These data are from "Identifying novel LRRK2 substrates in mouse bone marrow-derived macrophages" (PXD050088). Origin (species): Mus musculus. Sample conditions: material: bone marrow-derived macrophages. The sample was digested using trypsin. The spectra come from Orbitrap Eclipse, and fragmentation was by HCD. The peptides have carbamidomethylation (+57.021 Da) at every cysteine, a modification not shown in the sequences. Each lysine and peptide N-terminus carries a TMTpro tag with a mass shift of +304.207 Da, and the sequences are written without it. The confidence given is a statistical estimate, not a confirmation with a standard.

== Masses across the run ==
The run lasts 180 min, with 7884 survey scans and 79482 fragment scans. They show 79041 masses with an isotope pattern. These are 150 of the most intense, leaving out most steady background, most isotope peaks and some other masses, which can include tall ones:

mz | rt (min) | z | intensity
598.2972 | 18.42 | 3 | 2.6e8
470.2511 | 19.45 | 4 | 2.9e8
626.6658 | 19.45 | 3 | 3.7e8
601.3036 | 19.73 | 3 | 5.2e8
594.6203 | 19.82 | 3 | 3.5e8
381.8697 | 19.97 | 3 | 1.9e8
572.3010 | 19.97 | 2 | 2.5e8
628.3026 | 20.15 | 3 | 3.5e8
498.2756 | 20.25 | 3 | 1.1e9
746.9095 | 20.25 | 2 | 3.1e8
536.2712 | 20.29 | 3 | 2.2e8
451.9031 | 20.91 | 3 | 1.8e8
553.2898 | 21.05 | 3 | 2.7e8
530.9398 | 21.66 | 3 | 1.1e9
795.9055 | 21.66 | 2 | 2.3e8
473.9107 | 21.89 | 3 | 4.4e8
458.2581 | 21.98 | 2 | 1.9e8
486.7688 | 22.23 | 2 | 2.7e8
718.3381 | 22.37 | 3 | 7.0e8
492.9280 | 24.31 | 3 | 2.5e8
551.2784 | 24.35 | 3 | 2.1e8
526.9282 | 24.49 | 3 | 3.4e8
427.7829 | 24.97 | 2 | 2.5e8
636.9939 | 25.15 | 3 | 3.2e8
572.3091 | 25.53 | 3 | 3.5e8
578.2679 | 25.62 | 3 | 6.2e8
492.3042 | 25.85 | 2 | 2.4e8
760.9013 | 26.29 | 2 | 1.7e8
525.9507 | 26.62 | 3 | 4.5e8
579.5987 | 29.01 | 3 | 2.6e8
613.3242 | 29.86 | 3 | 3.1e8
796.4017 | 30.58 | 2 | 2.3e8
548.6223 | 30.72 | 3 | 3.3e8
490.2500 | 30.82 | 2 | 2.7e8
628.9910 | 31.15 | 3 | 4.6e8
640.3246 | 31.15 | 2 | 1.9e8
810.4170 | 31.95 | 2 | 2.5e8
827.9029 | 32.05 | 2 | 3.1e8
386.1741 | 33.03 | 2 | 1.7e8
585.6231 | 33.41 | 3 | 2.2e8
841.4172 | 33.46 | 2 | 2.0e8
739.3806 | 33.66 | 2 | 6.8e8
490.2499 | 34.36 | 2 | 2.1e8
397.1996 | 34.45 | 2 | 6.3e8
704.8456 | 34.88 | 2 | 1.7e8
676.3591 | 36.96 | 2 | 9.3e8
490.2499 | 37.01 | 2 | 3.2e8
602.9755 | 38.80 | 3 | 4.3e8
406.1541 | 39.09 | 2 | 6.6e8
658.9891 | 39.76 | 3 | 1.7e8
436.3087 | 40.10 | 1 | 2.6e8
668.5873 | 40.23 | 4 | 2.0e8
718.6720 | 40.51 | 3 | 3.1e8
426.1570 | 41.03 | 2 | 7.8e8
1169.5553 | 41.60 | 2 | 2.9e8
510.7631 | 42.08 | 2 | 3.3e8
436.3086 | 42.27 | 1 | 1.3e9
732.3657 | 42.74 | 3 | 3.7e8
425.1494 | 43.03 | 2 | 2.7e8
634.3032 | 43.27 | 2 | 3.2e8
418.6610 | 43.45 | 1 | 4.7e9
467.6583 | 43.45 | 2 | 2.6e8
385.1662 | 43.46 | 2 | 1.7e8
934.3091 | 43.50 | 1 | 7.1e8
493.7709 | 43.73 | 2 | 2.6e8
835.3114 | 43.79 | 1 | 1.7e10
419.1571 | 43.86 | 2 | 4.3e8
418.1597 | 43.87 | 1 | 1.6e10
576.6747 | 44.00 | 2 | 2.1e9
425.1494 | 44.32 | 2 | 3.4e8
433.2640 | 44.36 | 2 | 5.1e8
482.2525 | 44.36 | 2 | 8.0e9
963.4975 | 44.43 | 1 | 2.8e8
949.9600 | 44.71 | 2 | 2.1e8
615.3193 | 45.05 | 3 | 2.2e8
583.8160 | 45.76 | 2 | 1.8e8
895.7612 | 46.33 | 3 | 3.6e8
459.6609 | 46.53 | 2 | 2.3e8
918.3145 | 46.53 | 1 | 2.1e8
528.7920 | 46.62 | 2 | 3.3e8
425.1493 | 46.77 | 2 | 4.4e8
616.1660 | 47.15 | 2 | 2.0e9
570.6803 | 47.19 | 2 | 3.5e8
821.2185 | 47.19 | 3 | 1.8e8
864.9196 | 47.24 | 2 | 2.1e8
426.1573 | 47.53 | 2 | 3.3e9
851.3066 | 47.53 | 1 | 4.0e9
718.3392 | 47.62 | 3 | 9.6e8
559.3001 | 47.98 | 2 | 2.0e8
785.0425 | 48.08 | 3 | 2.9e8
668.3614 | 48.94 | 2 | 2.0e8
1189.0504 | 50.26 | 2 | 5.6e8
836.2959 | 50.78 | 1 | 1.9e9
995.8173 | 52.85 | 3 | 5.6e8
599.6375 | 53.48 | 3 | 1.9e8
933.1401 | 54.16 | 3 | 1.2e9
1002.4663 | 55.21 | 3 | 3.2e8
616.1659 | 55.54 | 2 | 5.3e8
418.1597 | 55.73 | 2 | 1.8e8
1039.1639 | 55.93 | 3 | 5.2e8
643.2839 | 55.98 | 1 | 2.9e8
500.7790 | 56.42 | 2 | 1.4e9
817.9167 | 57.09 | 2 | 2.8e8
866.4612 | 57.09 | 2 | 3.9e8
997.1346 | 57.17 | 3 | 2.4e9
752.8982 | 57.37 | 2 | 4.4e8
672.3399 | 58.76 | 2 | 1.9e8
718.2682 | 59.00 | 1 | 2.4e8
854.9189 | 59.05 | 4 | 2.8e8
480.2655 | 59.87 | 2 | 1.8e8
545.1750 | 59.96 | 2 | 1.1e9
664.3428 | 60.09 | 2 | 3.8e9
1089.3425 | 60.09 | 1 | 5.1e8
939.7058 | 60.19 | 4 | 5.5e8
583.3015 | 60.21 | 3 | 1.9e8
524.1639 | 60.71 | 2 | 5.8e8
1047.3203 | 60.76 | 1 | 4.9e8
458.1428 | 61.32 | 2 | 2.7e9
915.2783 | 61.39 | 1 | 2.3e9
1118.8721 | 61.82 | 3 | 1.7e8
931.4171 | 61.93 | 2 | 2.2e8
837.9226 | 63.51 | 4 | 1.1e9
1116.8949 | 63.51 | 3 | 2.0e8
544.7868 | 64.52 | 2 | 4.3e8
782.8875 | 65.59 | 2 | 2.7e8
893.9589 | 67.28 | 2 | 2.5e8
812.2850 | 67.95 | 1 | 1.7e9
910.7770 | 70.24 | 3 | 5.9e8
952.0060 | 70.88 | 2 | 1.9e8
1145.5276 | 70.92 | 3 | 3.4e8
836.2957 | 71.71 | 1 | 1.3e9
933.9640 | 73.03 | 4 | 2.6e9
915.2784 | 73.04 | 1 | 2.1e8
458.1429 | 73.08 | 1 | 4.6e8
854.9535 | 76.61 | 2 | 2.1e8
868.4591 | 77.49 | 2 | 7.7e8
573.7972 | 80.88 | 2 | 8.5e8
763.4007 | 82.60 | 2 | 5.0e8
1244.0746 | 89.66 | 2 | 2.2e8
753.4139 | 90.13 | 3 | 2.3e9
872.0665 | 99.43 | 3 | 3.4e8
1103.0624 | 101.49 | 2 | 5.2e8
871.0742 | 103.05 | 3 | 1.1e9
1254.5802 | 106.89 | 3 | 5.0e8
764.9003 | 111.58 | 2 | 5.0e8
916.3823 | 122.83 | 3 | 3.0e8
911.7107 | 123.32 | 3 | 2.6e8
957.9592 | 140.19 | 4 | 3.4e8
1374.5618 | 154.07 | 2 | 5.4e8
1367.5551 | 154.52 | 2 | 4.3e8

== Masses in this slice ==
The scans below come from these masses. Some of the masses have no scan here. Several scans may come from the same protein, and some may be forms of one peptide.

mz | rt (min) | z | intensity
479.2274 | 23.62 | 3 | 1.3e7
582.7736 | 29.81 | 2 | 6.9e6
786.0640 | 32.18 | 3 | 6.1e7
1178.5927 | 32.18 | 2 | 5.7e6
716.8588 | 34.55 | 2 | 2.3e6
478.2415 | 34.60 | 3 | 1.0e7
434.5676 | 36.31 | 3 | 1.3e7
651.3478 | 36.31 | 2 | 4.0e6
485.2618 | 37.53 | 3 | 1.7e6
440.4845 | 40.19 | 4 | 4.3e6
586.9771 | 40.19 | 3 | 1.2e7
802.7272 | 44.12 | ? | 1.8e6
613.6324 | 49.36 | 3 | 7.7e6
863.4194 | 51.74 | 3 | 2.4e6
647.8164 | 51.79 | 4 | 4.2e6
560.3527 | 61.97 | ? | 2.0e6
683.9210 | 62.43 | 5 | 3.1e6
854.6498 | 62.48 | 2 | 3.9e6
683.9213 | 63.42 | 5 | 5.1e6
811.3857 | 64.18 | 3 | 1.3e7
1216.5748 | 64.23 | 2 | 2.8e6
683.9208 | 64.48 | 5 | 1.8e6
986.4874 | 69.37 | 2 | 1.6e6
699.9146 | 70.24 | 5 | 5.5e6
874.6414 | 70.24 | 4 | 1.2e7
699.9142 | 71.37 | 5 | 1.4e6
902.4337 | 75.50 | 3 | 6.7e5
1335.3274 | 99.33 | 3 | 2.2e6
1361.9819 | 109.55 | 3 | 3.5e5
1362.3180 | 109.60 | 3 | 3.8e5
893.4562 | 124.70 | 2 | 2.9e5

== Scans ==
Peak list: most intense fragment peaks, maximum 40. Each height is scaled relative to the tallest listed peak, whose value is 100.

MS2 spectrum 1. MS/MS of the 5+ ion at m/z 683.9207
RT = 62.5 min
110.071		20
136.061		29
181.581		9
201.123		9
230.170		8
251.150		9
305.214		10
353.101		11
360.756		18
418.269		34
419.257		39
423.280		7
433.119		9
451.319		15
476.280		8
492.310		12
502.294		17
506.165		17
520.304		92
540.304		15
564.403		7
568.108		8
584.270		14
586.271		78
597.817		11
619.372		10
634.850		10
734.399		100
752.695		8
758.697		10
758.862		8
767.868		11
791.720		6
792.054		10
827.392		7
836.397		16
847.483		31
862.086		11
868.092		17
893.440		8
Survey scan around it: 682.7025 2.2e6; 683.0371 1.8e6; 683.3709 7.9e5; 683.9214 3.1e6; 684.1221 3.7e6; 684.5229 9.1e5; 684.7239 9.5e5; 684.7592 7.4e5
Assignments: {"imm H": 110.071, "internal TV": 201.123, "internal HL": 251.150, "intact tag": 305.214, "y3++": 360.756, "y4++": 418.269, "b1": 419.257, "y1": 451.319, "a2": 492.310, "b2-H2O": 502.294, "b2": 520.304, "y6++": 540.304, "y2": 564.403, "y7++": 597.817, "b3": 619.372, "b4": 734.399, "b5": 847.483}
Plausible peptides:
1. NTVDLVNTHHLHS(ph)S(ph)SDDEDDRLK	0.20
2. NTVDLVNTHHLHS(ph)SS(ph)DDEDDRLK	0.20
3. NTVDLVNTHHLHSS(ph)S(ph)DDEDDRLK	0.15
4. NTVDLVNT(ph)HHLHS(ph)SSDDEDDRLK	0.15
Positional isomers that this scan does not fully resolve.
Protein: Serine/threonine-protein phosphatase 6 regulatory subunit 1 (Ppp6r1, Q7TSI3), if the peptide is right

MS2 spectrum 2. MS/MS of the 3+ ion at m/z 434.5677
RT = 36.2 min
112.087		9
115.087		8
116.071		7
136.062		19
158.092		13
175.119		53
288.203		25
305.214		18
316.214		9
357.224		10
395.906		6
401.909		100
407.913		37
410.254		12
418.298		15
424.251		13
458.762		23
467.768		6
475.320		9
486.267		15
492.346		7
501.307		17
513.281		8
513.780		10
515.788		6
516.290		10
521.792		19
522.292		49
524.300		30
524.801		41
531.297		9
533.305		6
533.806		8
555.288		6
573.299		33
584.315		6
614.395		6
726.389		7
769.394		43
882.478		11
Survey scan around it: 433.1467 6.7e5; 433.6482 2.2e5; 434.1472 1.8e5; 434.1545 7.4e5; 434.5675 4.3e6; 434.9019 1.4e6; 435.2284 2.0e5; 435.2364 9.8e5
Assignments: {"imm R-NH3": 112.087, "y1-NH3": 158.092, "y1": 175.119, "y2": 288.203, "intact tag": 305.214, "b3++": 316.214, "y3-H3PO4": 357.224, "precursor-H3PO4+++": 401.909, "b1": 418.298, "b5++": 424.251, "b6-H3PO4++": 458.762, "b2": 475.320, "y4-H3PO4": 486.267, "b7-H2O++": 555.288, "y5-H3PO4": 573.299, "b3-NH3": 614.395}
Plausible peptides:
1. LGRSES(ph)LR	0.99
Protein: Isoform 5 of Rho guanine nucleotide exchange factor 1 (Arhgef1, Q61210-5) (or a close relative)

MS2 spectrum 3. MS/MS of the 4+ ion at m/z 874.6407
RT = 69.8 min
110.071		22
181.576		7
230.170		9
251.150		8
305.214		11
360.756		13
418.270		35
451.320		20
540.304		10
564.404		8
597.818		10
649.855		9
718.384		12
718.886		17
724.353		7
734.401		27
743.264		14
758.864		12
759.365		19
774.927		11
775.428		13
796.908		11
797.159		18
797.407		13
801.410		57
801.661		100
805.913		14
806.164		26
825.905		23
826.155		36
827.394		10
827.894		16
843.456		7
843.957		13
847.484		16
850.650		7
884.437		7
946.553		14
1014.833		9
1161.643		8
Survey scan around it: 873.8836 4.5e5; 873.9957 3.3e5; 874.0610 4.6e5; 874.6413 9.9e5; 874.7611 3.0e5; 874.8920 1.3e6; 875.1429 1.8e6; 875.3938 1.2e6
Assignments: {"imm H": 110.071, "intact tag": 305.214, "y3++": 360.756, "y4++": 418.270, "y1": 451.320, "y6++": 540.304, "y2": 564.404, "y7++": 597.818, "b9++": 649.855, "b10++": 718.384, "b10++ iso1": 718.886, "b4": 734.401, "b11++": 774.927, "b11++ iso1": 775.428, "b12++": 843.456, "b12++ iso1": 843.957, "b5": 847.484, "b6": 946.553, "b8": 1161.643}
Plausible peptides:
1. NTVDLVNTHHLHS(ph)S(ph)S(ph)DDEDDRLK	0.95
Protein: Serine/threonine-protein phosphatase 6 regulatory subunit 1 (Ppp6r1, Q7TSI3)

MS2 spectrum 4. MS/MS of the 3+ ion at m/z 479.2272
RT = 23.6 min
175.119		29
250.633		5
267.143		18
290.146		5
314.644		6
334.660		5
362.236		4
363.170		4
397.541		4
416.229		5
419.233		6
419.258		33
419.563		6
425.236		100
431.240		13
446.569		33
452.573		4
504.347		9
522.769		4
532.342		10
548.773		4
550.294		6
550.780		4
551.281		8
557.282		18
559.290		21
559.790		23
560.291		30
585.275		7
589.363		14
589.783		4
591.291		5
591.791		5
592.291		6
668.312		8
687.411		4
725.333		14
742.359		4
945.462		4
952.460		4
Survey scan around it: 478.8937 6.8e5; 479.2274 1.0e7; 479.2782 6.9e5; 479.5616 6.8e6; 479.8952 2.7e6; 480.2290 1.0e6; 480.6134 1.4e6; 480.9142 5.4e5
Assignments: {"y1": 175.119, "y4++": 267.143, "y2": 290.146, "b1": 362.236, "b2": 419.258, "precursor-H3PO4+++": 446.569, "a3": 504.347, "b3": 532.342, "b4": 589.363}
Plausible peptides:
1. GGLGM(ox)S(ph)SRDR	0.70
2. GGLGM(ox)SS(ph)RDR	0.30
Positional isomers that this scan does not fully resolve.
Protein: Isoform 5 of Rho guanine nucleotide exchange factor 1 (Arhgef1, Q61210-5) (or a close relative)

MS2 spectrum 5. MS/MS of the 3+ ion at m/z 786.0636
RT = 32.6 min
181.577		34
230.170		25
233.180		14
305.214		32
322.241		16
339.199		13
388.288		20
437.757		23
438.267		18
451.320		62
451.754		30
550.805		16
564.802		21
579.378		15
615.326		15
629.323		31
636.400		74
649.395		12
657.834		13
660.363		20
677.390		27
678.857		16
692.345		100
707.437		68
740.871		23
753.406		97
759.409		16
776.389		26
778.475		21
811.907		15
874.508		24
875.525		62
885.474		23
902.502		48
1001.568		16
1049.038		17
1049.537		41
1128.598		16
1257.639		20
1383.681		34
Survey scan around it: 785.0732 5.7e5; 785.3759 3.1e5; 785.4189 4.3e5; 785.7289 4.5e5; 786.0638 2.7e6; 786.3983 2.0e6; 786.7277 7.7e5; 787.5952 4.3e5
Assignments: {"intact tag": 305.214, "b3++": 339.199, "y6++": 438.267, "y1": 451.320, "b5++": 451.754, "b7++": 564.802, "y2": 579.378, "b8++": 629.323, "y3": 636.400, "a3": 649.395, "b9++": 657.834, "b3-NH3": 660.363, "b3": 677.390, "y11-H3PO4++": 678.857, "b10-H3PO4++": 692.345, "y4": 707.437, "b11-H3PO4++": 740.871, "precursor-H3PO4+++": 753.406, "b12-H3PO4++": 776.389, "y5": 778.475, "b13-H3PO4++": 811.907, "a5": 874.508, "y6": 875.525, "b5-NH3": 885.474, "b5": 902.502, "y8-H3PO4": 1001.568, "b7": 1128.598, "b8": 1257.639, "b10-H3PO4": 1383.681}
Plausible peptides:
1. RSEPQPEEGS(ph)PAAGQK	0.99
Protein: DNA (cytosine-5)-methyltransferase 3A (Dnmt3a, O88508)

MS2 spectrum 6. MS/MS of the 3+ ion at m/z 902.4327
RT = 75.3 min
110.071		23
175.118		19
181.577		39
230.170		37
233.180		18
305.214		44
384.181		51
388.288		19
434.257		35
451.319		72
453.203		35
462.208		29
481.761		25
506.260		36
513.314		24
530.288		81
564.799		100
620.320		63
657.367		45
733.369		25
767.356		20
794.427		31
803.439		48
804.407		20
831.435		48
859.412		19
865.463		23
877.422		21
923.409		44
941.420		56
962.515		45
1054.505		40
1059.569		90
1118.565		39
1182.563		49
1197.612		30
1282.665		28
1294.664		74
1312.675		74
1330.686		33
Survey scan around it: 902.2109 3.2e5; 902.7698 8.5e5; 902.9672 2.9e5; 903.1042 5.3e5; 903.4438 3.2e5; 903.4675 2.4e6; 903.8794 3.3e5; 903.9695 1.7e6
Assignments: {"imm H": 110.071, "y1": 175.118, "intact tag": 305.214, "b1": 434.257, "y9++": 481.761, "y4": 513.314, "y10++": 530.288, "y11-H3PO4++": 564.799, "b3": 620.320, "y6": 657.367, "b4": 767.356, "y7": 794.427, "y8": 865.463, "b6-CH4SO": 877.422, "b6-H2O": 923.409, "b6": 941.420, "y9": 962.515, "b7": 1054.505, "y10": 1059.569, "b8-CH4SO": 1118.565, "b8": 1182.563, "y13-H3PO4": 1312.675}
Plausible peptides:
1. EADM(ox)SSIQIPSS(ph)PPAHGSPQLR	0.95
2. EADM(ox)SSIQIPS(ph)SPPAHGSPQLR	0.05
Positional isomers that this scan does not fully resolve.
Protein: Serine/threonine-protein phosphatase 6 regulatory subunit 1 (Ppp6r1, Q7TSI3)

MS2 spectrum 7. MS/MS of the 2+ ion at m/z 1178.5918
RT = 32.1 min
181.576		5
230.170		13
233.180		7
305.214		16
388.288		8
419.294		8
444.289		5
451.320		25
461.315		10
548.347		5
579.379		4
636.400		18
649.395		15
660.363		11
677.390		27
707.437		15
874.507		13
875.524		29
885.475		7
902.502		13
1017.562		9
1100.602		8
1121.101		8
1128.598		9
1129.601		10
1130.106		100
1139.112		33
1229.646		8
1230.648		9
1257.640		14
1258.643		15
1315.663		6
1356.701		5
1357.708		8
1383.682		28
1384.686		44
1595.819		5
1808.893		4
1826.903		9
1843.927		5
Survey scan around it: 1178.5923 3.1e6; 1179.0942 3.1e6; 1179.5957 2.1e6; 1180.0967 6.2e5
Same neutral mass as scan 5, in a different charge state. Recurring here: that scan's b5, b7, b8, y1, y2, y3, y4 and y6.
Assignments: {"intact tag": 305.214, "y1": 451.320, "b1": 461.315, "b2": 548.347, "y2": 579.379, "y3": 636.400, "a3": 649.395, "b3-NH3": 660.363, "b3": 677.390, "y4": 707.437, "a5": 874.507, "y6": 875.524, "b5-NH3": 885.475, "b5": 902.502, "a7": 1100.602, "b7": 1128.598, "precursor-H3PO4++": 1129.601, "a8": 1229.646, "a8 iso1": 1230.648, "b8": 1257.640, "b8 iso1": 1258.643, "y11-H3PO4": 1356.701, "y11-H3PO4 iso1": 1357.708, "b10-H3PO4": 1383.682, "b10-H3PO4 iso1": 1384.686}
Plausible peptides:
1. RSEPQPEEGS(ph)PAAGQK	0.99
Protein: DNA (cytosine-5)-methyltransferase 3A (Dnmt3a, O88508)

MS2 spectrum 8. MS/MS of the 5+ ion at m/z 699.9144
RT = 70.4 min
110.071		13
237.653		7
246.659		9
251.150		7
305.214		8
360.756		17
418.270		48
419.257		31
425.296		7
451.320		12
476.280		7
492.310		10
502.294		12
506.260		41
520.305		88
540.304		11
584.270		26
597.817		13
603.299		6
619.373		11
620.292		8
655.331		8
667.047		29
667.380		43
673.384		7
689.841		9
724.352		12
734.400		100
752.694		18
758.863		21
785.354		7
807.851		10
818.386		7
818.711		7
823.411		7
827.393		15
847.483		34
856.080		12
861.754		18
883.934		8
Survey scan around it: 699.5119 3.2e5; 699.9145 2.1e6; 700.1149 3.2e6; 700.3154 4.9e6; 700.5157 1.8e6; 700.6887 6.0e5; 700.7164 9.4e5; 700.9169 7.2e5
The same neutral mass as scan 3, in a different charge state. The peaks in common include scan 3's b4, b5, y1, y3++, y4++, y6++ and y7++.
Assignments: {"imm H": 110.071, "internal HL": 251.150, "intact tag": 305.214, "y3++": 360.756, "y4++": 418.270, "b1": 419.257, "y1": 451.320, "a2": 492.310, "b2-H2O": 502.294, "b2": 520.305, "y6++": 540.304, "y7++": 597.817, "b3": 619.373, "y8++": 655.331, "y9-H3PO4++": 689.841, "b4": 734.400, "b5": 847.483}
Plausible peptides:
1. NTVDLVNTHHLHS(ph)S(ph)S(ph)DDEDDRLK	0.55
2. NTVDLVNT(ph)HHLHS(ph)SS(ph)DDEDDRLK	0.15
3. NTVDLVNT(ph)HHLHSS(ph)S(ph)DDEDDRLK	0.10
4. NTVDLVNT(ph)HHLHS(ph)S(ph)SDDEDDRLK	0.10
Positional isomers that this scan does not fully resolve.
Protein: Serine/threonine-protein phosphatase 6 regulatory subunit 1 (Ppp6r1, Q7TSI3)

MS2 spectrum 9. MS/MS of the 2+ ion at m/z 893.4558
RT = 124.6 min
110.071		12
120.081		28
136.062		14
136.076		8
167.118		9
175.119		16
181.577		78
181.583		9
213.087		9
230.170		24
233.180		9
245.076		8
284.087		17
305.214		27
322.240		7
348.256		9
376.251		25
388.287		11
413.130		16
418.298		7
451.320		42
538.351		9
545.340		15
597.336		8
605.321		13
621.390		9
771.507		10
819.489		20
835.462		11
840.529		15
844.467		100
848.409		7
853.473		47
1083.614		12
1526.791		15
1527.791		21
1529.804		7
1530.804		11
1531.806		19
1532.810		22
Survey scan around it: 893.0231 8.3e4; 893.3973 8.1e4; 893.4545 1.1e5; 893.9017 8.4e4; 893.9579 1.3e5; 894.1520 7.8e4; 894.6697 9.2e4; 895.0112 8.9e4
Assignments: {"y1": 175.119, "intact tag": 305.214, "a1": 348.256, "b1": 376.251, "y5": 545.340, "b3": 605.321, "y7": 771.507, "y8-H3PO4": 840.529, "precursor-H3PO4++": 844.467, "b5": 848.409, "y10-H3PO4": 1083.614}
Plausible peptides:
1. ANDQDS(ph)LISGILR	0.99
Protein: TBC1 domain family member 15 (Tbc1d15, Q9CXF4)

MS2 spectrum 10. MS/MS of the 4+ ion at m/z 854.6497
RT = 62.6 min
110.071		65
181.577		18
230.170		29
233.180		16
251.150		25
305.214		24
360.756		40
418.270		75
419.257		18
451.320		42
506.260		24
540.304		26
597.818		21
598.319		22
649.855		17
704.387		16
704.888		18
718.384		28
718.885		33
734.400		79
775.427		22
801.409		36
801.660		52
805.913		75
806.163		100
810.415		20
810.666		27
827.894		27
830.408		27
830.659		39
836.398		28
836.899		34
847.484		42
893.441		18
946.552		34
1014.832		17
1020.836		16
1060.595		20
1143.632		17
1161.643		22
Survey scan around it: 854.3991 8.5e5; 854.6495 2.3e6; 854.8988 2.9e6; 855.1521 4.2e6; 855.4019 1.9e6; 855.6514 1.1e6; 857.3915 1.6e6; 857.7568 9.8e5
Assignments: {"imm H": 110.071, "internal HL": 251.150, "intact tag": 305.214, "y3++": 360.756, "y4++": 418.270, "b1": 419.257, "y1": 451.320, "y6++": 540.304, "y7++": 597.818, "y7++ iso1": 598.319, "b9++": 649.855, "b10++": 718.384, "b10++ iso1": 718.885, "b4": 734.400, "b5": 847.484, "b6": 946.552, "b7": 1060.595, "b8-H2O": 1143.632, "b8": 1161.643}
Plausible peptides:
1. NTVDLVNTHHLHS(ph)S(ph)SDDEDDRLK	0.40
2. NTVDLVNTHHLHS(ph)SS(ph)DDEDDRLK	0.30
3. NTVDLVNTHHLHSS(ph)S(ph)DDEDDRLK	0.25
Positional isomers that this scan does not fully resolve.
Protein: Serine/threonine-protein phosphatase 6 regulatory subunit 1 (Ppp6r1, Q7TSI3)

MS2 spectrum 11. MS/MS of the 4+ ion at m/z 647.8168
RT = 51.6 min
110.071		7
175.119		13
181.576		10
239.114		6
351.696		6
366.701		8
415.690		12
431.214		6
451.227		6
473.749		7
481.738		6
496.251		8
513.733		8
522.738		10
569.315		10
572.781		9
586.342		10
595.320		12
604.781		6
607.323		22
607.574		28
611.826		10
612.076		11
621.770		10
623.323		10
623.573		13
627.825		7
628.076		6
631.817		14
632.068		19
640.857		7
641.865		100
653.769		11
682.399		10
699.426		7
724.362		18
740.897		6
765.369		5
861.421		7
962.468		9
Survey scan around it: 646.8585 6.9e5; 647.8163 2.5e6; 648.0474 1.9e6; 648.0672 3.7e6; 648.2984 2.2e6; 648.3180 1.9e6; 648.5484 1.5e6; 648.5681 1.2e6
Assignments: {"y1": 175.119, "b4-H3PO4++": 366.701, "b4++": 415.690, "b6-H3PO4++": 473.749, "b6-H2O++": 513.733, "b6++": 522.738, "y5-NH3": 569.315, "y5": 586.342, "b8-H3PO4++": 604.781, "precursor-H3PO4++++": 623.323, "precursor-H3PO4++++ iso1": 623.573, "precursor-CH4SO++++": 631.817, "precursor-CH4SO++++ iso1": 632.068, "y13++": 641.865, "b8++": 653.769, "y6-NH3": 682.399, "y6": 699.426}
Plausible peptides:
1. S(ph)RSDVDM(ox)DPGSATAVLGPTRR	0.55
2. SRS(ph)DVDM(ox)DPGSATAVLGPTRR	0.35
Positional isomers that this scan does not fully resolve.
Protein: Isoform 5 of Rho guanine nucleotide exchange factor 1 (Arhgef1, Q61210-5) (or a close relative)

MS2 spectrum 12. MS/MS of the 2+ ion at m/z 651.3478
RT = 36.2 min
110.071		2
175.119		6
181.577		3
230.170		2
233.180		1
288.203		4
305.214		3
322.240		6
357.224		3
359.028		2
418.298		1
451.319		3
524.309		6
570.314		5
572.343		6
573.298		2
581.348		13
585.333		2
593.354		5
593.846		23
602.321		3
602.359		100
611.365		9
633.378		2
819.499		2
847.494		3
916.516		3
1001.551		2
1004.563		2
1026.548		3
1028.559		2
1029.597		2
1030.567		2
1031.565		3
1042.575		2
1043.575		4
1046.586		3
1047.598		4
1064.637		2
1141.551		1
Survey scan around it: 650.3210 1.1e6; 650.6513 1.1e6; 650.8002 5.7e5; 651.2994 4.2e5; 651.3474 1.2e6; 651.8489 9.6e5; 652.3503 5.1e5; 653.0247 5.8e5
The same neutral mass as scan 2, in a different charge state and at about the same time. Shared peaks include that scan's b1, y1 and y2.
Assignments: {"y1": 175.119, "y2": 288.203, "intact tag": 305.214, "y3-H3PO4": 357.224, "b1": 418.298, "y5-H3PO4": 573.298, "precursor-H3PO4++": 602.359, "a5": 819.499, "b5": 847.494, "b6-H3PO4": 916.516, "b7-H3PO4": 1029.597}
Plausible peptides:
1. LGRSES(ph)LR	0.98
Protein: Isoform 5 of Rho guanine nucleotide exchange factor 1 (Arhgef1, Q61210-5) (or a close relative)

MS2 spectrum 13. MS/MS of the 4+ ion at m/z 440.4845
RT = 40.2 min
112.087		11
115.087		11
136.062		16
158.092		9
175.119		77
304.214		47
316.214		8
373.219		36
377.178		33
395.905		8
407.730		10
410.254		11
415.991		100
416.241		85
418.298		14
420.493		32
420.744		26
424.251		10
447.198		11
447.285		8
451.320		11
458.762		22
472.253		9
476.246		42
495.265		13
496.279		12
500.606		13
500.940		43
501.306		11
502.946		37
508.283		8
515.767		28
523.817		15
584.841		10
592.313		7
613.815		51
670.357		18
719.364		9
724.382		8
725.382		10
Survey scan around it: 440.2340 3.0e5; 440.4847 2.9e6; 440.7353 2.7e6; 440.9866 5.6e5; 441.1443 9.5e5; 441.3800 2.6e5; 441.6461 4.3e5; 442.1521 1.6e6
Compared with scan 2, this peptide measures about 457.23 Da heavier. Recurring here: scan 2's b1, b3++, b5++ and y1.
Assignments: {"imm R-NH3": 112.087, "y1-NH3": 158.092, "y1": 175.119, "b3++": 316.214, "y6++": 373.219, "y3": 377.178, "y7-H3PO4++": 407.730, "precursor-H3PO4++++": 415.991, "precursor-H3PO4++++ iso1": 416.241, "b1": 418.298, "b5++": 424.251, "b6-H3PO4++": 458.762, "y8-H3PO4++": 472.253, "y4": 476.246, "y9-H3PO4++": 515.767}
Plausible peptides:
1. LGRSES(ph)LRVSDR	0.99
Protein: Isoform 5 of Rho guanine nucleotide exchange factor 1 (Arhgef1, Q61210-5) (or a close relative)

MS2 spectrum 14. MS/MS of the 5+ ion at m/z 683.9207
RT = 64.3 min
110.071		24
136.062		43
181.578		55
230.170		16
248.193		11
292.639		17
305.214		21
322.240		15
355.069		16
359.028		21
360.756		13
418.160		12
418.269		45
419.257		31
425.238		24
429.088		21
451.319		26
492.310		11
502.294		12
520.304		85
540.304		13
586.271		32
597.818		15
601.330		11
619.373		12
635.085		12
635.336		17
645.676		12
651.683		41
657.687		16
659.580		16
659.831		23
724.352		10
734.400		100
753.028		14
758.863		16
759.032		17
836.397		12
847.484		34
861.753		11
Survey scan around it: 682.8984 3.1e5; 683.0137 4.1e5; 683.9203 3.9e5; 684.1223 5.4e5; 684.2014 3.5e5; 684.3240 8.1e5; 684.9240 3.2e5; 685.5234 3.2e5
Assignments: {"imm H": 110.071, "intact tag": 305.214, "y3++": 360.756, "y4++": 418.269, "b1": 419.257, "y1": 451.319, "a2": 492.310, "b2-H2O": 502.294, "b2": 520.304, "y6++": 540.304, "y7++": 597.818, "b3": 619.373, "b4": 734.400, "b5": 847.484}
Plausible peptides:
1. NTVDLVNTHHLHS(ph)S(ph)SDDEDDRLK	0.20
2. NTVDLVNTHHLHS(ph)SS(ph)DDEDDRLK	0.15
3. NTVDLVNT(ph)HHLHS(ph)SSDDEDDRLK	0.15
4. NTVDLVNTHHLHSS(ph)S(ph)DDEDDRLK	0.15
Positional isomers that this scan does not fully resolve.
Protein: Serine/threonine-protein phosphatase 6 regulatory subunit 1 (Ppp6r1, Q7TSI3), if the peptide is right

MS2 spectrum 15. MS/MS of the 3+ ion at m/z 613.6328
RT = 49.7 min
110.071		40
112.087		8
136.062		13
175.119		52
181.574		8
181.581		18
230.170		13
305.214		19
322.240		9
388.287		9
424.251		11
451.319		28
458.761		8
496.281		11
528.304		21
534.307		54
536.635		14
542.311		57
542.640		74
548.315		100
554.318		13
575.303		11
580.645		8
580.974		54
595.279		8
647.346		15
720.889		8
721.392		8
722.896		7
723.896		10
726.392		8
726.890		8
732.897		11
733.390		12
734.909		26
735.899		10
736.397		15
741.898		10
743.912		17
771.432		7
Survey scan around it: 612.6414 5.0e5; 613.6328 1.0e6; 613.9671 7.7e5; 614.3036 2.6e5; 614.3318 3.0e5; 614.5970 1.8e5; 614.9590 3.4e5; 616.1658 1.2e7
Assignments: {"imm R-NH3": 112.087, "y1": 175.119, "intact tag": 305.214, "b5++": 424.251, "b6-H3PO4++": 458.761, "precursor-H3PO4+++": 580.974, "b10-H3PO4++": 726.392, "b10-H3PO4++ iso1": 726.890}
Plausible peptides:
1. LGRSES(ph)LRVS(ph)DR	0.70
2. LGRS(ph)ESLRVS(ph)DR	0.15
3. LGRS(ph)ES(ph)LRVSDR	0.05
Positional isomers that this scan does not fully resolve.
Protein: Isoform 5 of Rho guanine nucleotide exchange factor 1 (Arhgef1, Q61210-5) (or a close relative)

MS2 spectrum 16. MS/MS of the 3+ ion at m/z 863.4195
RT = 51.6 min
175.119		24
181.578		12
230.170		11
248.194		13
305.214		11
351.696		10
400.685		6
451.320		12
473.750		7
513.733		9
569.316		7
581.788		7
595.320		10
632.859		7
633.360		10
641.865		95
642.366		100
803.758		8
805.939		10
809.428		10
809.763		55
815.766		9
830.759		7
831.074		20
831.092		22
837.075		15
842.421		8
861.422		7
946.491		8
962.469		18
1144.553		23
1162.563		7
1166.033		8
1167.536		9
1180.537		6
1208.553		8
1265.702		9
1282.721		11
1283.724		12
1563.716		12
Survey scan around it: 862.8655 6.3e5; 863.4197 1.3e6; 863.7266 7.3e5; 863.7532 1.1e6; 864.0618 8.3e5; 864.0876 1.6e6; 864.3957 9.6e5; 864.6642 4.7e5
Assignments: {"y1": 175.119, "intact tag": 305.214, "b6-H3PO4++": 473.750, "b6-H2O++": 513.733, "y5-NH3": 569.316, "y13-H2O++": 632.859, "y13-NH3++": 633.360, "y13++": 641.865, "y13++ iso1": 642.366, "precursor-H3PO4+++": 830.759, "b6-H3PO4": 946.491, "b8-H3PO4": 1208.553, "y13-NH3": 1265.702, "y13": 1282.721, "y13 iso1": 1283.724}
Plausible peptides:
1. SRS(ph)DVDM(ox)DPGSATAVLGPTRR	0.35
2. S(ph)RSDVDM(ox)DPGSATAVLGPTRR	0.25
Positional isomers that this scan does not fully resolve.
Protein: Isoform 5 of Rho guanine nucleotide exchange factor 1 (Arhgef1, Q61210-5) (or a close relative), if the peptide is right

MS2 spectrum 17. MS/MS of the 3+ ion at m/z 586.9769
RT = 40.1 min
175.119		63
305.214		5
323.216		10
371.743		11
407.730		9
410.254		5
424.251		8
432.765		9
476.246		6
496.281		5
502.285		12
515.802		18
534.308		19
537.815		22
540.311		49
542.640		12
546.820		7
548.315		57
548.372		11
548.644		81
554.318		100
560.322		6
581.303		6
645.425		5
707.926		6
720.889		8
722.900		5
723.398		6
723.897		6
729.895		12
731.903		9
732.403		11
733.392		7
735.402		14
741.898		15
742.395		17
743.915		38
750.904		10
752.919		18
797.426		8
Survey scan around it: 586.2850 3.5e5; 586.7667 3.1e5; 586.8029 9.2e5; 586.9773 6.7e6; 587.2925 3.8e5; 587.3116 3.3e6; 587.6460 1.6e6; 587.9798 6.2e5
The same neutral mass as scan 13, in a different charge state and at about the same time. Recurring here: that scan's b5++, y1 and y4.
Assignments: {"y1": 175.119, "intact tag": 305.214, "y7-H3PO4++": 407.730, "b5++": 424.251, "y4": 476.246, "precursor-H3PO4+++": 554.318, "precursor-NH3+++": 581.303, "b10++": 735.402, "b11-H3PO4++": 743.915}
Plausible peptides:
1. LGRSES(ph)LRVSDR	0.75
2. LGRSESLRVS(ph)DR	0.10
3. LGRS(ph)ESLRVSDR	0.05
Positional isomers that this scan does not fully resolve.
Protein: Isoform 5 of Rho guanine nucleotide exchange factor 1 (Arhgef1, Q61210-5) (or a close relative)

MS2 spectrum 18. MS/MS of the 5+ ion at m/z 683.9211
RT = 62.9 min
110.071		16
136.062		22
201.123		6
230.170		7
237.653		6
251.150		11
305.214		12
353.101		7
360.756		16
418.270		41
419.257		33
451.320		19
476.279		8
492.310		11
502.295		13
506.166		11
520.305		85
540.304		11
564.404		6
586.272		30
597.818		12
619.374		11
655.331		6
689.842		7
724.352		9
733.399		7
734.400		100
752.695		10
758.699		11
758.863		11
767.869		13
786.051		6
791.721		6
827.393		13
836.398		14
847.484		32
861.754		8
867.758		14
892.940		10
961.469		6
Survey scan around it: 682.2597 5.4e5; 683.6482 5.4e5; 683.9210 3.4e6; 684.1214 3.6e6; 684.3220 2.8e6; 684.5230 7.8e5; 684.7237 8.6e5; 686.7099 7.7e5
Assignments: {"imm H": 110.071, "internal TV": 201.123, "internal HL": 251.150, "intact tag": 305.214, "y3++": 360.756, "y4++": 418.270, "b1": 419.257, "y1": 451.320, "a2": 492.310, "b2-H2O": 502.295, "b2": 520.305, "y6++": 540.304, "y2": 564.404, "y7++": 597.818, "b3": 619.374, "y8++": 655.331, "y9-H3PO4++": 689.842, "b4": 734.400, "b5": 847.484, "b14-H2O++": 961.469}
Plausible peptides:
1. NTVDLVNTHHLHSS(ph)S(ph)DDEDDRLK	0.35
2. NTVDLVNTHHLHS(ph)SS(ph)DDEDDRLK	0.20
3. NTVDLVNT(ph)HHLHS(ph)SSDDEDDRLK	0.10
4. NTVDLVNT(ph)HHLHSS(ph)SDDEDDRLK	0.10
Positional isomers that this scan does not fully resolve.
Protein: Serine/threonine-protein phosphatase 6 regulatory subunit 1 (Ppp6r1, Q7TSI3), if the peptide is right

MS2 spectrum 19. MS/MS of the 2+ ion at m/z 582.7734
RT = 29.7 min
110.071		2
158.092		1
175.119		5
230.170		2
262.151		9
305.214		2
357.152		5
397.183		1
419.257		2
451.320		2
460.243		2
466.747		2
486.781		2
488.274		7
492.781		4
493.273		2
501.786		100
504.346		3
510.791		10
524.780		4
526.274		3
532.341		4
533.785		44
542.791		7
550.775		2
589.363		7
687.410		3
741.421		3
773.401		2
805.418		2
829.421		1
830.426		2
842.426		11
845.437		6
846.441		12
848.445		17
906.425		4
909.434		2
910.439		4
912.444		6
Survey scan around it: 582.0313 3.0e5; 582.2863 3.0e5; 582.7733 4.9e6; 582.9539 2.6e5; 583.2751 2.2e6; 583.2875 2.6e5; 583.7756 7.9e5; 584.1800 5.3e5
Assignments: {"y1-NH3": 158.092, "y1": 175.119, "y2": 262.151, "intact tag": 305.214, "b2": 419.257, "a3": 504.346, "b3": 532.341, "precursor-H3PO4++": 533.785, "precursor-CH4SO++": 550.775, "b4": 589.363, "b6-H3PO4": 805.418}
Plausible peptides:
1. GGLGM(ox)S(ph)SR	0.95
Protein: Isoform 5 of Rho guanine nucleotide exchange factor 1 (Arhgef1, Q61210-5) (or a close relative)

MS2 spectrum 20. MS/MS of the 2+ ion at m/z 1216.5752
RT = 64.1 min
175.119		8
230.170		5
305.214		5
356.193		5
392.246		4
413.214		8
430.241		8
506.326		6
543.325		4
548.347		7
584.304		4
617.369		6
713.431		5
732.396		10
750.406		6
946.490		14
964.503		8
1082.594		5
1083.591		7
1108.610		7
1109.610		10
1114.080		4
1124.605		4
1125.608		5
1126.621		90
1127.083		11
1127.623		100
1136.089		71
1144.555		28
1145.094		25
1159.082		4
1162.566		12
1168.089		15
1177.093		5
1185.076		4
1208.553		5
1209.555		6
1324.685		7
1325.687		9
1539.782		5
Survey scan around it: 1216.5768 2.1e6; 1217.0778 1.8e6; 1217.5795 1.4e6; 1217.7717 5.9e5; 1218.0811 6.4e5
Assignments: {"y1": 175.119, "intact tag": 305.214, "y3-NH3": 356.193, "b1": 392.246, "y4-NH3": 413.214, "y4": 430.241, "y5": 543.325, "b2": 548.347, "b3-H3PO4": 617.369, "y7": 713.431, "b4-H3PO4": 732.396, "b6-H3PO4": 946.490, "y12-H2O": 1108.610, "y12": 1126.621, "y12 iso1": 1127.623, "b8-H3PO4": 1208.553, "b8-H3PO4 iso1": 1209.555, "y14-CH4SO": 1324.685, "y14-CH4SO iso1": 1325.687}
Plausible peptides:
1. SRS(ph)DVDM(ox)DPGSATAVLGPTR	0.95
Protein: Isoform 5 of Rho guanine nucleotide exchange factor 1 (Arhgef1, Q61210-5) (or a close relative)

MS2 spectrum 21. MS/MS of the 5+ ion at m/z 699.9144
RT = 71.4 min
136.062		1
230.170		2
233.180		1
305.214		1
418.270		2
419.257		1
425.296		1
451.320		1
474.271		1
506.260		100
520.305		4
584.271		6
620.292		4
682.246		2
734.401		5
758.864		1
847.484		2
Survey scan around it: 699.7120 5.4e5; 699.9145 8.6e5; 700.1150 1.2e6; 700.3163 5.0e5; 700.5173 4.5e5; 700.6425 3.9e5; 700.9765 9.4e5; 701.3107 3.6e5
Assignments: {"intact tag": 305.214, "y4++": 418.270, "b1": 419.257, "y1": 451.320, "b2": 520.305, "b4": 734.401, "b5": 847.484}
Plausible peptides:
1. NTVDLVNTHHLHS(ph)S(ph)S(ph)DDEDDRLK	0.30
2. NTVDLVNT(ph)HHLHS(ph)SS(ph)DDEDDRLK	0.20
3. NTVDLVNT(ph)HHLHS(ph)S(ph)SDDEDDRLK	0.20
4. NTVDLVNT(ph)HHLHSS(ph)S(ph)DDEDDRLK	0.20
Positional isomers that this scan does not fully resolve.
Protein: Serine/threonine-protein phosphatase 6 regulatory subunit 1 (Ppp6r1, Q7TSI3)

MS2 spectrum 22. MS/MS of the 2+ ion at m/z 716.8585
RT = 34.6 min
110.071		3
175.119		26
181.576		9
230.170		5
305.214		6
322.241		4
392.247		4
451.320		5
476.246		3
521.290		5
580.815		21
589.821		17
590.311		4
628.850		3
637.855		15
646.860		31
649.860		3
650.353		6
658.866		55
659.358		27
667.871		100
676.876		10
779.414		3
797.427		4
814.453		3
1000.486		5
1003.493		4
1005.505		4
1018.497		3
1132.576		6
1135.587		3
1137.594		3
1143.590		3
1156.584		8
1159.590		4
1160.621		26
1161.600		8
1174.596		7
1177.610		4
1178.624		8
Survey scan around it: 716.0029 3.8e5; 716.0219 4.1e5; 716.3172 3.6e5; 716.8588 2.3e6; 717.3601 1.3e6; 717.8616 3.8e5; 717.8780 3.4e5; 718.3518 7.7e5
Assignments: {"y1": 175.119, "intact tag": 305.214, "b1": 392.247, "y4": 476.246, "b2": 521.290, "b8-H3PO4++": 580.815, "b3-H3PO4": 590.311, "precursor-H3PO4++": 667.871, "y7-H3PO4": 814.453, "b8-H3PO4": 1160.621}
Plausible peptides:
1. SES(ph)LRVSDR	0.95
Protein: Isoform 5 of Rho guanine nucleotide exchange factor 1 (Arhgef1, Q61210-5) (or a close relative)

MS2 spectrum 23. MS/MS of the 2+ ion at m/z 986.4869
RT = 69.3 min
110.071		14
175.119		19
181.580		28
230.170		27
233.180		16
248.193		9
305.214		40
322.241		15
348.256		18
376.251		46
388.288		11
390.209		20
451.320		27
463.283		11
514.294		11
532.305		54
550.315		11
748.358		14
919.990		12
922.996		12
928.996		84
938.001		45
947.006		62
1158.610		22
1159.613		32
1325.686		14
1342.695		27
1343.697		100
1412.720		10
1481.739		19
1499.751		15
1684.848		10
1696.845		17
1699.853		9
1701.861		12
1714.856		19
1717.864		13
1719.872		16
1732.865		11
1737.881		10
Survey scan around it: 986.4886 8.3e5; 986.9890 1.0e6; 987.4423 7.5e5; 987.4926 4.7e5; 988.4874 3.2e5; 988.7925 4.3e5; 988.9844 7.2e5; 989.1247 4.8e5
Assignments: {"y1": 175.119, "intact tag": 305.214, "a1": 348.256, "b1": 376.251, "y3": 390.209, "b2": 463.283, "b3-H3PO4": 532.305, "y7": 748.358, "y11": 1158.610, "y13": 1342.695}
Plausible peptides:
1. ASS(ph)PSPLTVGTAESQR	0.65
2. ASSPS(ph)PLTVGTAESQR	0.25
Positional isomers that this scan does not fully resolve.
Protein: mRNA-decapping enzyme 1A (Dcp1a, Q91YD3)

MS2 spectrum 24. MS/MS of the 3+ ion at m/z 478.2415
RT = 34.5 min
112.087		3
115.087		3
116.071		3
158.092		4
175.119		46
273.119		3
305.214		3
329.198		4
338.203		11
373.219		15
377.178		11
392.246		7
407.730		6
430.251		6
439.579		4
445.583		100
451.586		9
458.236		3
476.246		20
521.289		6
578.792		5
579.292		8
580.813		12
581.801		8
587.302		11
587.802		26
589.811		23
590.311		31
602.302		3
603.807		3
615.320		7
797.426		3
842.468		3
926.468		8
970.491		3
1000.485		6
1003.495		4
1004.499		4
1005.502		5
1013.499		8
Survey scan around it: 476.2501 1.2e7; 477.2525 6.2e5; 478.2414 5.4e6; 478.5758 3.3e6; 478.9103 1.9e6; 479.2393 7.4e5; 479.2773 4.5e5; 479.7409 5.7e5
The same neutral mass as scan 22, in a different charge state and at about the same time. Recurring here: that scan's b1, b2, y1 and y4.
Assignments: {"imm R-NH3": 112.087, "y1-NH3": 158.092, "y1": 175.119, "y2-NH3": 273.119, "intact tag": 305.214, "y6++": 373.219, "y3": 377.178, "b1": 392.246, "y7-H3PO4++": 407.730, "b5-H3PO4++": 430.251, "precursor-H3PO4+++": 445.583, "y4-H2O": 458.236, "y4": 476.246, "b2": 521.289, "b8-H3PO4++": 580.813, "b3-H3PO4": 590.311, "y5-NH3": 615.320}
Plausible peptides:
1. SES(ph)LRVSDR	0.99
Protein: Isoform 5 of Rho guanine nucleotide exchange factor 1 (Arhgef1, Q61210-5) (or a close relative)

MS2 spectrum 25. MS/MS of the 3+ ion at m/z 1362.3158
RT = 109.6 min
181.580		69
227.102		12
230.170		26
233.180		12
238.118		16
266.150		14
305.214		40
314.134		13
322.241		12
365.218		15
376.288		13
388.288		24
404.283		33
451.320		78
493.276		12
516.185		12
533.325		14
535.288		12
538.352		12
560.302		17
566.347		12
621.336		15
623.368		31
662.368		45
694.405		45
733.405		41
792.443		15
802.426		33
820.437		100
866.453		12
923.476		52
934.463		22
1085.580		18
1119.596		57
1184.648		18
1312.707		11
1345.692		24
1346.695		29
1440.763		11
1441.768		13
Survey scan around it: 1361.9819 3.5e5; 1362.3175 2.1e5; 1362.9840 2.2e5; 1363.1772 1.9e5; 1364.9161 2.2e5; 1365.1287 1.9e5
Assignments: {"internal PE": 227.102, "internal PPA": 266.150, "intact tag": 305.214, "internal PTD": 314.134, "internal PPAV": 365.218, "a1": 376.288, "b1": 404.283, "y1": 451.320, "internal PPAVQ": 493.276, "b2": 533.325, "y9++": 560.302, "y2": 566.347, "internal PPAVQQ": 621.336, "y3": 623.368, "b3": 662.368, "y4": 694.405, "b4": 733.405, "a5": 792.443, "b5-H2O": 802.426, "b5": 820.437, "y6": 866.453, "y7": 923.476, "b8": 1085.580, "y9": 1119.596, "b9": 1184.648, "b10": 1312.707, "y11": 1345.692, "y11 iso1": 1346.695, "b11": 1440.763, "b11 iso1": 1441.768}
Plausible peptides:
1. VEEASPPAVQQPTDPAS(ph)PTVATT(ph)PEPVGGDAGDK picked at isotope +1	0.40
2. VEEASPPAVQQPT(ph)DPAS(ph)PTVATTPEPVGGDAGDK picked at isotope +1	0.15
3. VEEASPPAVQQPTDPAS(ph)PT(ph)VATTPEPVGGDAGDK picked at isotope +1	0.10
4. VEEASPPAVQQPTDPAS(ph)PTVAT(ph)TPEPVGGDAGDK picked at isotope +1	0.10
Positional isomers that this scan does not fully resolve.
Protein: DNA (cytosine-5)-methyltransferase 3A (Dnmt3a, O88508), if the peptide is right

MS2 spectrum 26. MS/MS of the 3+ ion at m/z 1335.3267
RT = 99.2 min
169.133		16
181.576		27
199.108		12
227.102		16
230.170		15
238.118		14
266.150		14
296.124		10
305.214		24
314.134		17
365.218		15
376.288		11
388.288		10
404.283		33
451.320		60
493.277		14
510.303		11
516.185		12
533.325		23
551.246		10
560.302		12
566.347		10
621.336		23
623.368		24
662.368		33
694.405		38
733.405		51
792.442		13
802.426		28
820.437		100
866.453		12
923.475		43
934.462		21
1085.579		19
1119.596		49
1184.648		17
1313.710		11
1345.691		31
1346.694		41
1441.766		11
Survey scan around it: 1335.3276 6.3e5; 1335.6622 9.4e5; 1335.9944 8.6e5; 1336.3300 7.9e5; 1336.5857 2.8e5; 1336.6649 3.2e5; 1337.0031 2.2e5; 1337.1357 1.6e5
Assignments: {"internal PT": 199.108, "internal PE": 227.102, "internal PPA": 266.150, "internal PTD-H2O": 296.124, "intact tag": 305.214, "internal PTD": 314.134, "internal PPAV": 365.218, "a1": 376.288, "b1": 404.283, "y1": 451.320, "internal PPAVQ": 493.277, "b2": 533.325, "y9++": 560.302, "y2": 566.347, "internal PPAVQQ": 621.336, "y3": 623.368, "b3": 662.368, "y4": 694.405, "b4": 733.405, "a5": 792.442, "b5-H2O": 802.426, "b5": 820.437, "y6": 866.453, "y7": 923.475, "b8": 1085.579, "y9": 1119.596, "b9": 1184.648, "y11": 1345.691, "y11 iso1": 1346.694}
Plausible peptides:
1. VEEASPPAVQQPTDPAS(ph)PTVATTPEPVGGDAGDK	0.45
2. VEEASPPAVQQPTDPASPTVATT(ph)PEPVGGDAGDK	0.25
3. VEEASPPAVQQPT(ph)DPASPTVATTPEPVGGDAGDK	0.05
4. VEEASPPAVQQPTDPASPT(ph)VATTPEPVGGDAGDK	0.05
Positional isomers that this scan does not fully resolve.
Protein: DNA (cytosine-5)-methyltransferase 3A (Dnmt3a, O88508)

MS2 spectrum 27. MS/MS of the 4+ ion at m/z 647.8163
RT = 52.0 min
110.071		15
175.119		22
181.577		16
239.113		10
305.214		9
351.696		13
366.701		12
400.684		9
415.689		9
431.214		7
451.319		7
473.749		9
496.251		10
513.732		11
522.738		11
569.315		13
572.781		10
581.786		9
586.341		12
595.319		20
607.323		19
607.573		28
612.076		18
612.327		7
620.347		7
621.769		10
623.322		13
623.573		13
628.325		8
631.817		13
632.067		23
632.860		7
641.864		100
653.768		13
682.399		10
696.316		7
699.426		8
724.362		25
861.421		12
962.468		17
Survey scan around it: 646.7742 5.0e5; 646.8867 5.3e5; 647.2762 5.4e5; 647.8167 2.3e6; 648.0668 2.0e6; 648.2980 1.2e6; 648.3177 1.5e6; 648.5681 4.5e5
Compared with scan 20, the neutral mass is about 156.10 Da heavier. Shared peaks include that scan's y1. Shifted by that mass: scan 20's y4 to 586.341 (y5 here), y5 to 699.426 (y6 here).
Assignments: {"y1": 175.119, "intact tag": 305.214, "b4-H3PO4++": 366.701, "b4++": 415.689, "b6-H3PO4++": 473.749, "b6-H2O++": 513.732, "b6++": 522.738, "y5-NH3": 569.315, "y5": 586.341, "precursor-H3PO4++++": 623.322, "precursor-H3PO4++++ iso1": 623.573, "precursor-CH4SO++++": 631.817, "precursor-CH4SO++++ iso1": 632.067, "y13-H2O++": 632.860, "y13++": 641.864, "b8++": 653.768, "y6-NH3": 682.399, "y6": 699.426}
Plausible peptides:
1. S(ph)RSDVDM(ox)DPGSATAVLGPTRR	0.55
2. SRS(ph)DVDM(ox)DPGSATAVLGPTRR	0.35
Positional isomers that this scan does not fully resolve.
Protein: Isoform 5 of Rho guanine nucleotide exchange factor 1 (Arhgef1, Q61210-5) (or a close relative)

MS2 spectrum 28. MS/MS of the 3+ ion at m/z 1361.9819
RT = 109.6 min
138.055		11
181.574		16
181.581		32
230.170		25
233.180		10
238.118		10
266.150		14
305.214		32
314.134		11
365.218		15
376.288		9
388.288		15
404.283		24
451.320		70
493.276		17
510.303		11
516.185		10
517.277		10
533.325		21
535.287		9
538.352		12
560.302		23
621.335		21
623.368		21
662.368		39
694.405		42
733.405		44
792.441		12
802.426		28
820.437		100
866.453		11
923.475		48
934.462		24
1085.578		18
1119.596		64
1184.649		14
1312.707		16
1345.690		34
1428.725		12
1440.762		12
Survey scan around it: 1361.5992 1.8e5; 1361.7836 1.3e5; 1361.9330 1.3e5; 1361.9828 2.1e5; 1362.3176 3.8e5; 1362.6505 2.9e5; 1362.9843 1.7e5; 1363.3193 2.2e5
Assignments: {"internal PPA": 266.150, "intact tag": 305.214, "internal PTD": 314.134, "internal PPAV": 365.218, "a1": 376.288, "b1": 404.283, "y1": 451.320, "internal PPAVQ": 493.276, "b2": 533.325, "y9++": 560.302, "internal PPAVQQ": 621.335, "y3": 623.368, "b3": 662.368, "y4": 694.405, "b4": 733.405, "a5": 792.441, "b5-H2O": 802.426, "b5": 820.437, "y6": 866.453, "y7": 923.475, "b8": 1085.578, "y9": 1119.596, "b9": 1184.649, "b10": 1312.707, "y11": 1345.690, "y12-H3PO4": 1428.725, "b11": 1440.762}
Plausible peptides:
1. VEEASPPAVQQPTDPAS(ph)PTVATT(ph)PEPVGGDAGDK	0.65
2. VEEASPPAVQQPT(ph)DPASPTVATT(ph)PEPVGGDAGDK	0.10
3. VEEASPPAVQQPTDPASPT(ph)VATT(ph)PEPVGGDAGDK	0.10
4. VEEASPPAVQQPTDPASPTVAT(ph)T(ph)PEPVGGDAGDK	0.05
Positional isomers that this scan does not fully resolve.
Protein: DNA (cytosine-5)-methyltransferase 3A (Dnmt3a, O88508)

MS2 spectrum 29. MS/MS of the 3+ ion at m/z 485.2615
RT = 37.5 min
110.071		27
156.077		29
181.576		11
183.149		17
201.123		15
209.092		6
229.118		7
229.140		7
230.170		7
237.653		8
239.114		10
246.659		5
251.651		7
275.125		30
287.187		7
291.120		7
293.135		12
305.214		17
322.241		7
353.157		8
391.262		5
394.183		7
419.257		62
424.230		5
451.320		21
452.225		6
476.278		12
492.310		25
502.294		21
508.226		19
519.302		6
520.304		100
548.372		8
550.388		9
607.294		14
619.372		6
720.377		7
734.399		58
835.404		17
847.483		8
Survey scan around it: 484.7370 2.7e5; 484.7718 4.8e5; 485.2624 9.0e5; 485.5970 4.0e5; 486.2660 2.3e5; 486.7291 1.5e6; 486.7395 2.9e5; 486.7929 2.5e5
Assignments: {"imm H": 110.071, "y1": 156.077, "internal TV": 201.123, "internal DL": 229.118, "internal TH": 239.114, "y2-H2O": 275.125, "y2": 293.135, "intact tag": 305.214, "internal NTH": 353.157, "a1": 391.262, "y3": 394.183, "b1": 419.257, "internal VNTH": 452.225, "a2": 492.310, "b2-H2O": 502.294, "y4": 508.226, "b2": 520.304, "y5": 607.294, "b3": 619.372, "y6": 720.377, "b4": 734.399, "y7": 835.404, "b5": 847.483}
Plausible peptides:
1. NTVDLVNTHH	0.99
Protein: Serine/threonine-protein phosphatase 6 regulatory subunit 1 (Ppp6r1, Q7TSI3)

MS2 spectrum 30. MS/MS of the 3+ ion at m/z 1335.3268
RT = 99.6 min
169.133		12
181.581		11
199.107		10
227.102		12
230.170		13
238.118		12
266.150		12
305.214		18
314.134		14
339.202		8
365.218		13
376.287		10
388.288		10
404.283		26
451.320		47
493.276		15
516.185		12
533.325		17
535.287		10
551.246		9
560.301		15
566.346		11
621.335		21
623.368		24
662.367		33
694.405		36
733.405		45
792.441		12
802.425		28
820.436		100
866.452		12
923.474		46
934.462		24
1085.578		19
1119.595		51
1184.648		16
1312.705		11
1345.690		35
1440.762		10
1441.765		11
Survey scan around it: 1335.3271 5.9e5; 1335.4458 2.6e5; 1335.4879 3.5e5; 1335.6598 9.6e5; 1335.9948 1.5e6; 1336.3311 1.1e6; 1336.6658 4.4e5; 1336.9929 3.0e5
Assignments: {"internal PT": 199.107, "internal PE": 227.102, "internal PPA": 266.150, "intact tag": 305.214, "internal PTD": 314.134, "internal PPAV": 365.218, "a1": 376.287, "b1": 404.283, "y1": 451.320, "internal PPAVQ": 493.276, "b2": 533.325, "y9++": 560.301, "y2": 566.346, "internal PPAVQQ": 621.335, "y3": 623.368, "b3": 662.367, "y4": 694.405, "b4": 733.405, "a5": 792.441, "b5-H2O": 802.425, "b5": 820.436, "y6": 866.452, "y7": 923.474, "b8": 1085.578, "y9": 1119.595, "b9": 1184.648, "b10": 1312.705, "y11": 1345.690, "b11": 1440.762, "b11 iso1": 1441.765}
Plausible peptides:
1. VEEASPPAVQQPTDPAS(ph)PTVATTPEPVGGDAGDK	0.50
2. VEEASPPAVQQPTDPASPTVATT(ph)PEPVGGDAGDK	0.25
3. VEEASPPAVQQPT(ph)DPASPTVATTPEPVGGDAGDK	0.10
4. VEEASPPAVQQPTDPASPT(ph)VATTPEPVGGDAGDK	0.05
Positional isomers that this scan does not fully resolve.
Protein: DNA (cytosine-5)-methyltransferase 3A (Dnmt3a, O88508)

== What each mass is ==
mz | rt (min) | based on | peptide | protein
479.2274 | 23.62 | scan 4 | GGLGM(ox)S(ph)SRDR (site uncertain) | Arhgef1 (or a close relative)
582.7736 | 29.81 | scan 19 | GGLGM(ox)S(ph)SR | Arhgef1 (or a close relative)
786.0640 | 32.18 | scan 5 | RSEPQPEEGS(ph)PAAGQK | Dnmt3a
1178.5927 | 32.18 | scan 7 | RSEPQPEEGS(ph)PAAGQK | Dnmt3a
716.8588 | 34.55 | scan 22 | SES(ph)LRVSDR | Arhgef1 (or a close relative)
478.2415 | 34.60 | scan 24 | SES(ph)LRVSDR | Arhgef1 (or a close relative)
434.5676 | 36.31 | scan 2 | LGRSES(ph)LR | Arhgef1 (or a close relative)
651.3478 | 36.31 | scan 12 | LGRSES(ph)LR | Arhgef1 (or a close relative)
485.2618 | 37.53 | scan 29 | NTVDLVNTHH | Ppp6r1
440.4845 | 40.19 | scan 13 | LGRSES(ph)LRVSDR | Arhgef1 (or a close relative)
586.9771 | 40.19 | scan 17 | LGRSES(ph)LRVSDR (site uncertain) | Arhgef1 (or a close relative)
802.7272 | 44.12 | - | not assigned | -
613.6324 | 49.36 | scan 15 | LGRSES(ph)LRVS(ph)DR (site uncertain) | Arhgef1 (or a close relative)
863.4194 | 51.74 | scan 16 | SRS(ph)DVDM(ox)DPGSATAVLGPTRR (only a guess) | Arhgef1 (or a close relative), if the peptide is right
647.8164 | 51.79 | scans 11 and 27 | S(ph)RSDVDM(ox)DPGSATAVLGPTRR (site uncertain) | Arhgef1 (or a close relative)
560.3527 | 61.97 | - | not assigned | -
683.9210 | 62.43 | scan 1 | NTVDLVNTHHLHS(ph)S(ph)SDDEDDRLK (only a guess) | Ppp6r1, if the peptide is right
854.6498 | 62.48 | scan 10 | NTVDLVNTHHLHS(ph)S(ph)SDDEDDRLK (site uncertain) | Ppp6r1
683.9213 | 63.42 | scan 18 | NTVDLVNTHHLHSS(ph)S(ph)DDEDDRLK (only a guess) | Ppp6r1, if the peptide is right
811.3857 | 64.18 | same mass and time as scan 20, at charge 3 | SRS(ph)DVDM(ox)DPGSATAVLGPTR | Arhgef1 (or a close relative)
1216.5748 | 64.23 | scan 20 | SRS(ph)DVDM(ox)DPGSATAVLGPTR | Arhgef1 (or a close relative)
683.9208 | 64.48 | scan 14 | NTVDLVNTHHLHS(ph)S(ph)SDDEDDRLK (only a guess) | Ppp6r1, if the peptide is right
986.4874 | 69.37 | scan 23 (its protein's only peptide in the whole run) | ASS(ph)PSPLTVGTAESQR (site uncertain) | Dcp1a (rests on one peptide)
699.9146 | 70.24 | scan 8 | NTVDLVNTHHLHS(ph)S(ph)S(ph)DDEDDRLK (site uncertain) | Ppp6r1
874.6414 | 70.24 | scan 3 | NTVDLVNTHHLHS(ph)S(ph)S(ph)DDEDDRLK | Ppp6r1
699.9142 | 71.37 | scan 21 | NTVDLVNTHHLHS(ph)S(ph)S(ph)DDEDDRLK (site uncertain) | Ppp6r1
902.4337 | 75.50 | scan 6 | EADM(ox)SSIQIPSS(ph)PPAHGSPQLR (site uncertain) | Ppp6r1
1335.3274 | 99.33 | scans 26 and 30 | VEEASPPAVQQPTDPAS(ph)PTVATTPEPVGGDAGDK (site uncertain) | Dnmt3a
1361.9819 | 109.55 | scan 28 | VEEASPPAVQQPTDPAS(ph)PTVATT(ph)PEPVGGDAGDK (site uncertain) | Dnmt3a
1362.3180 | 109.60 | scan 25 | VEEASPPAVQQPTDPAS(ph)PTVATT(ph)PEPVGGDAGDK picked at isotope +1 (only a guess) | Dnmt3a, if the peptide is right
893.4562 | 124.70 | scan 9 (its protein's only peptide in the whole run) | ANDQDS(ph)LISGILR | Tbc1d15 (rests on one peptide)

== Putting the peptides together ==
- Scans 2, 4, 11, 12, 13, 15, 17, 19, 20, 22, 24 and 27: 7 peptides of Isoform 5 of Rho guanine nucleotide exchange factor 1 (Arhgef1, Q61210-5). These scans cover residues 300-309, 381-392 and 410-430 of its 979 residues. Each could also come from a close relative. Scan 16 may belong here too.
- Scans 3, 6, 8, 10, 21 and 29: 3 peptides of Serine/threonine-protein phosphatase 6 regulatory subunit 1 (Ppp6r1, Q7TSI3). These scans cover residues 517-539 and 728-749 of its 856 residues. Scans 1, 14 and 18 may belong here too.
- Scans 5, 7, 26, 28 and 30: 2 peptides of DNA (cytosine-5)-methyltransferase 3A (Dnmt3a, O88508). These scans cover residues 93-108 and 235-268 of its 908 residues. Scan 25 may belong here too.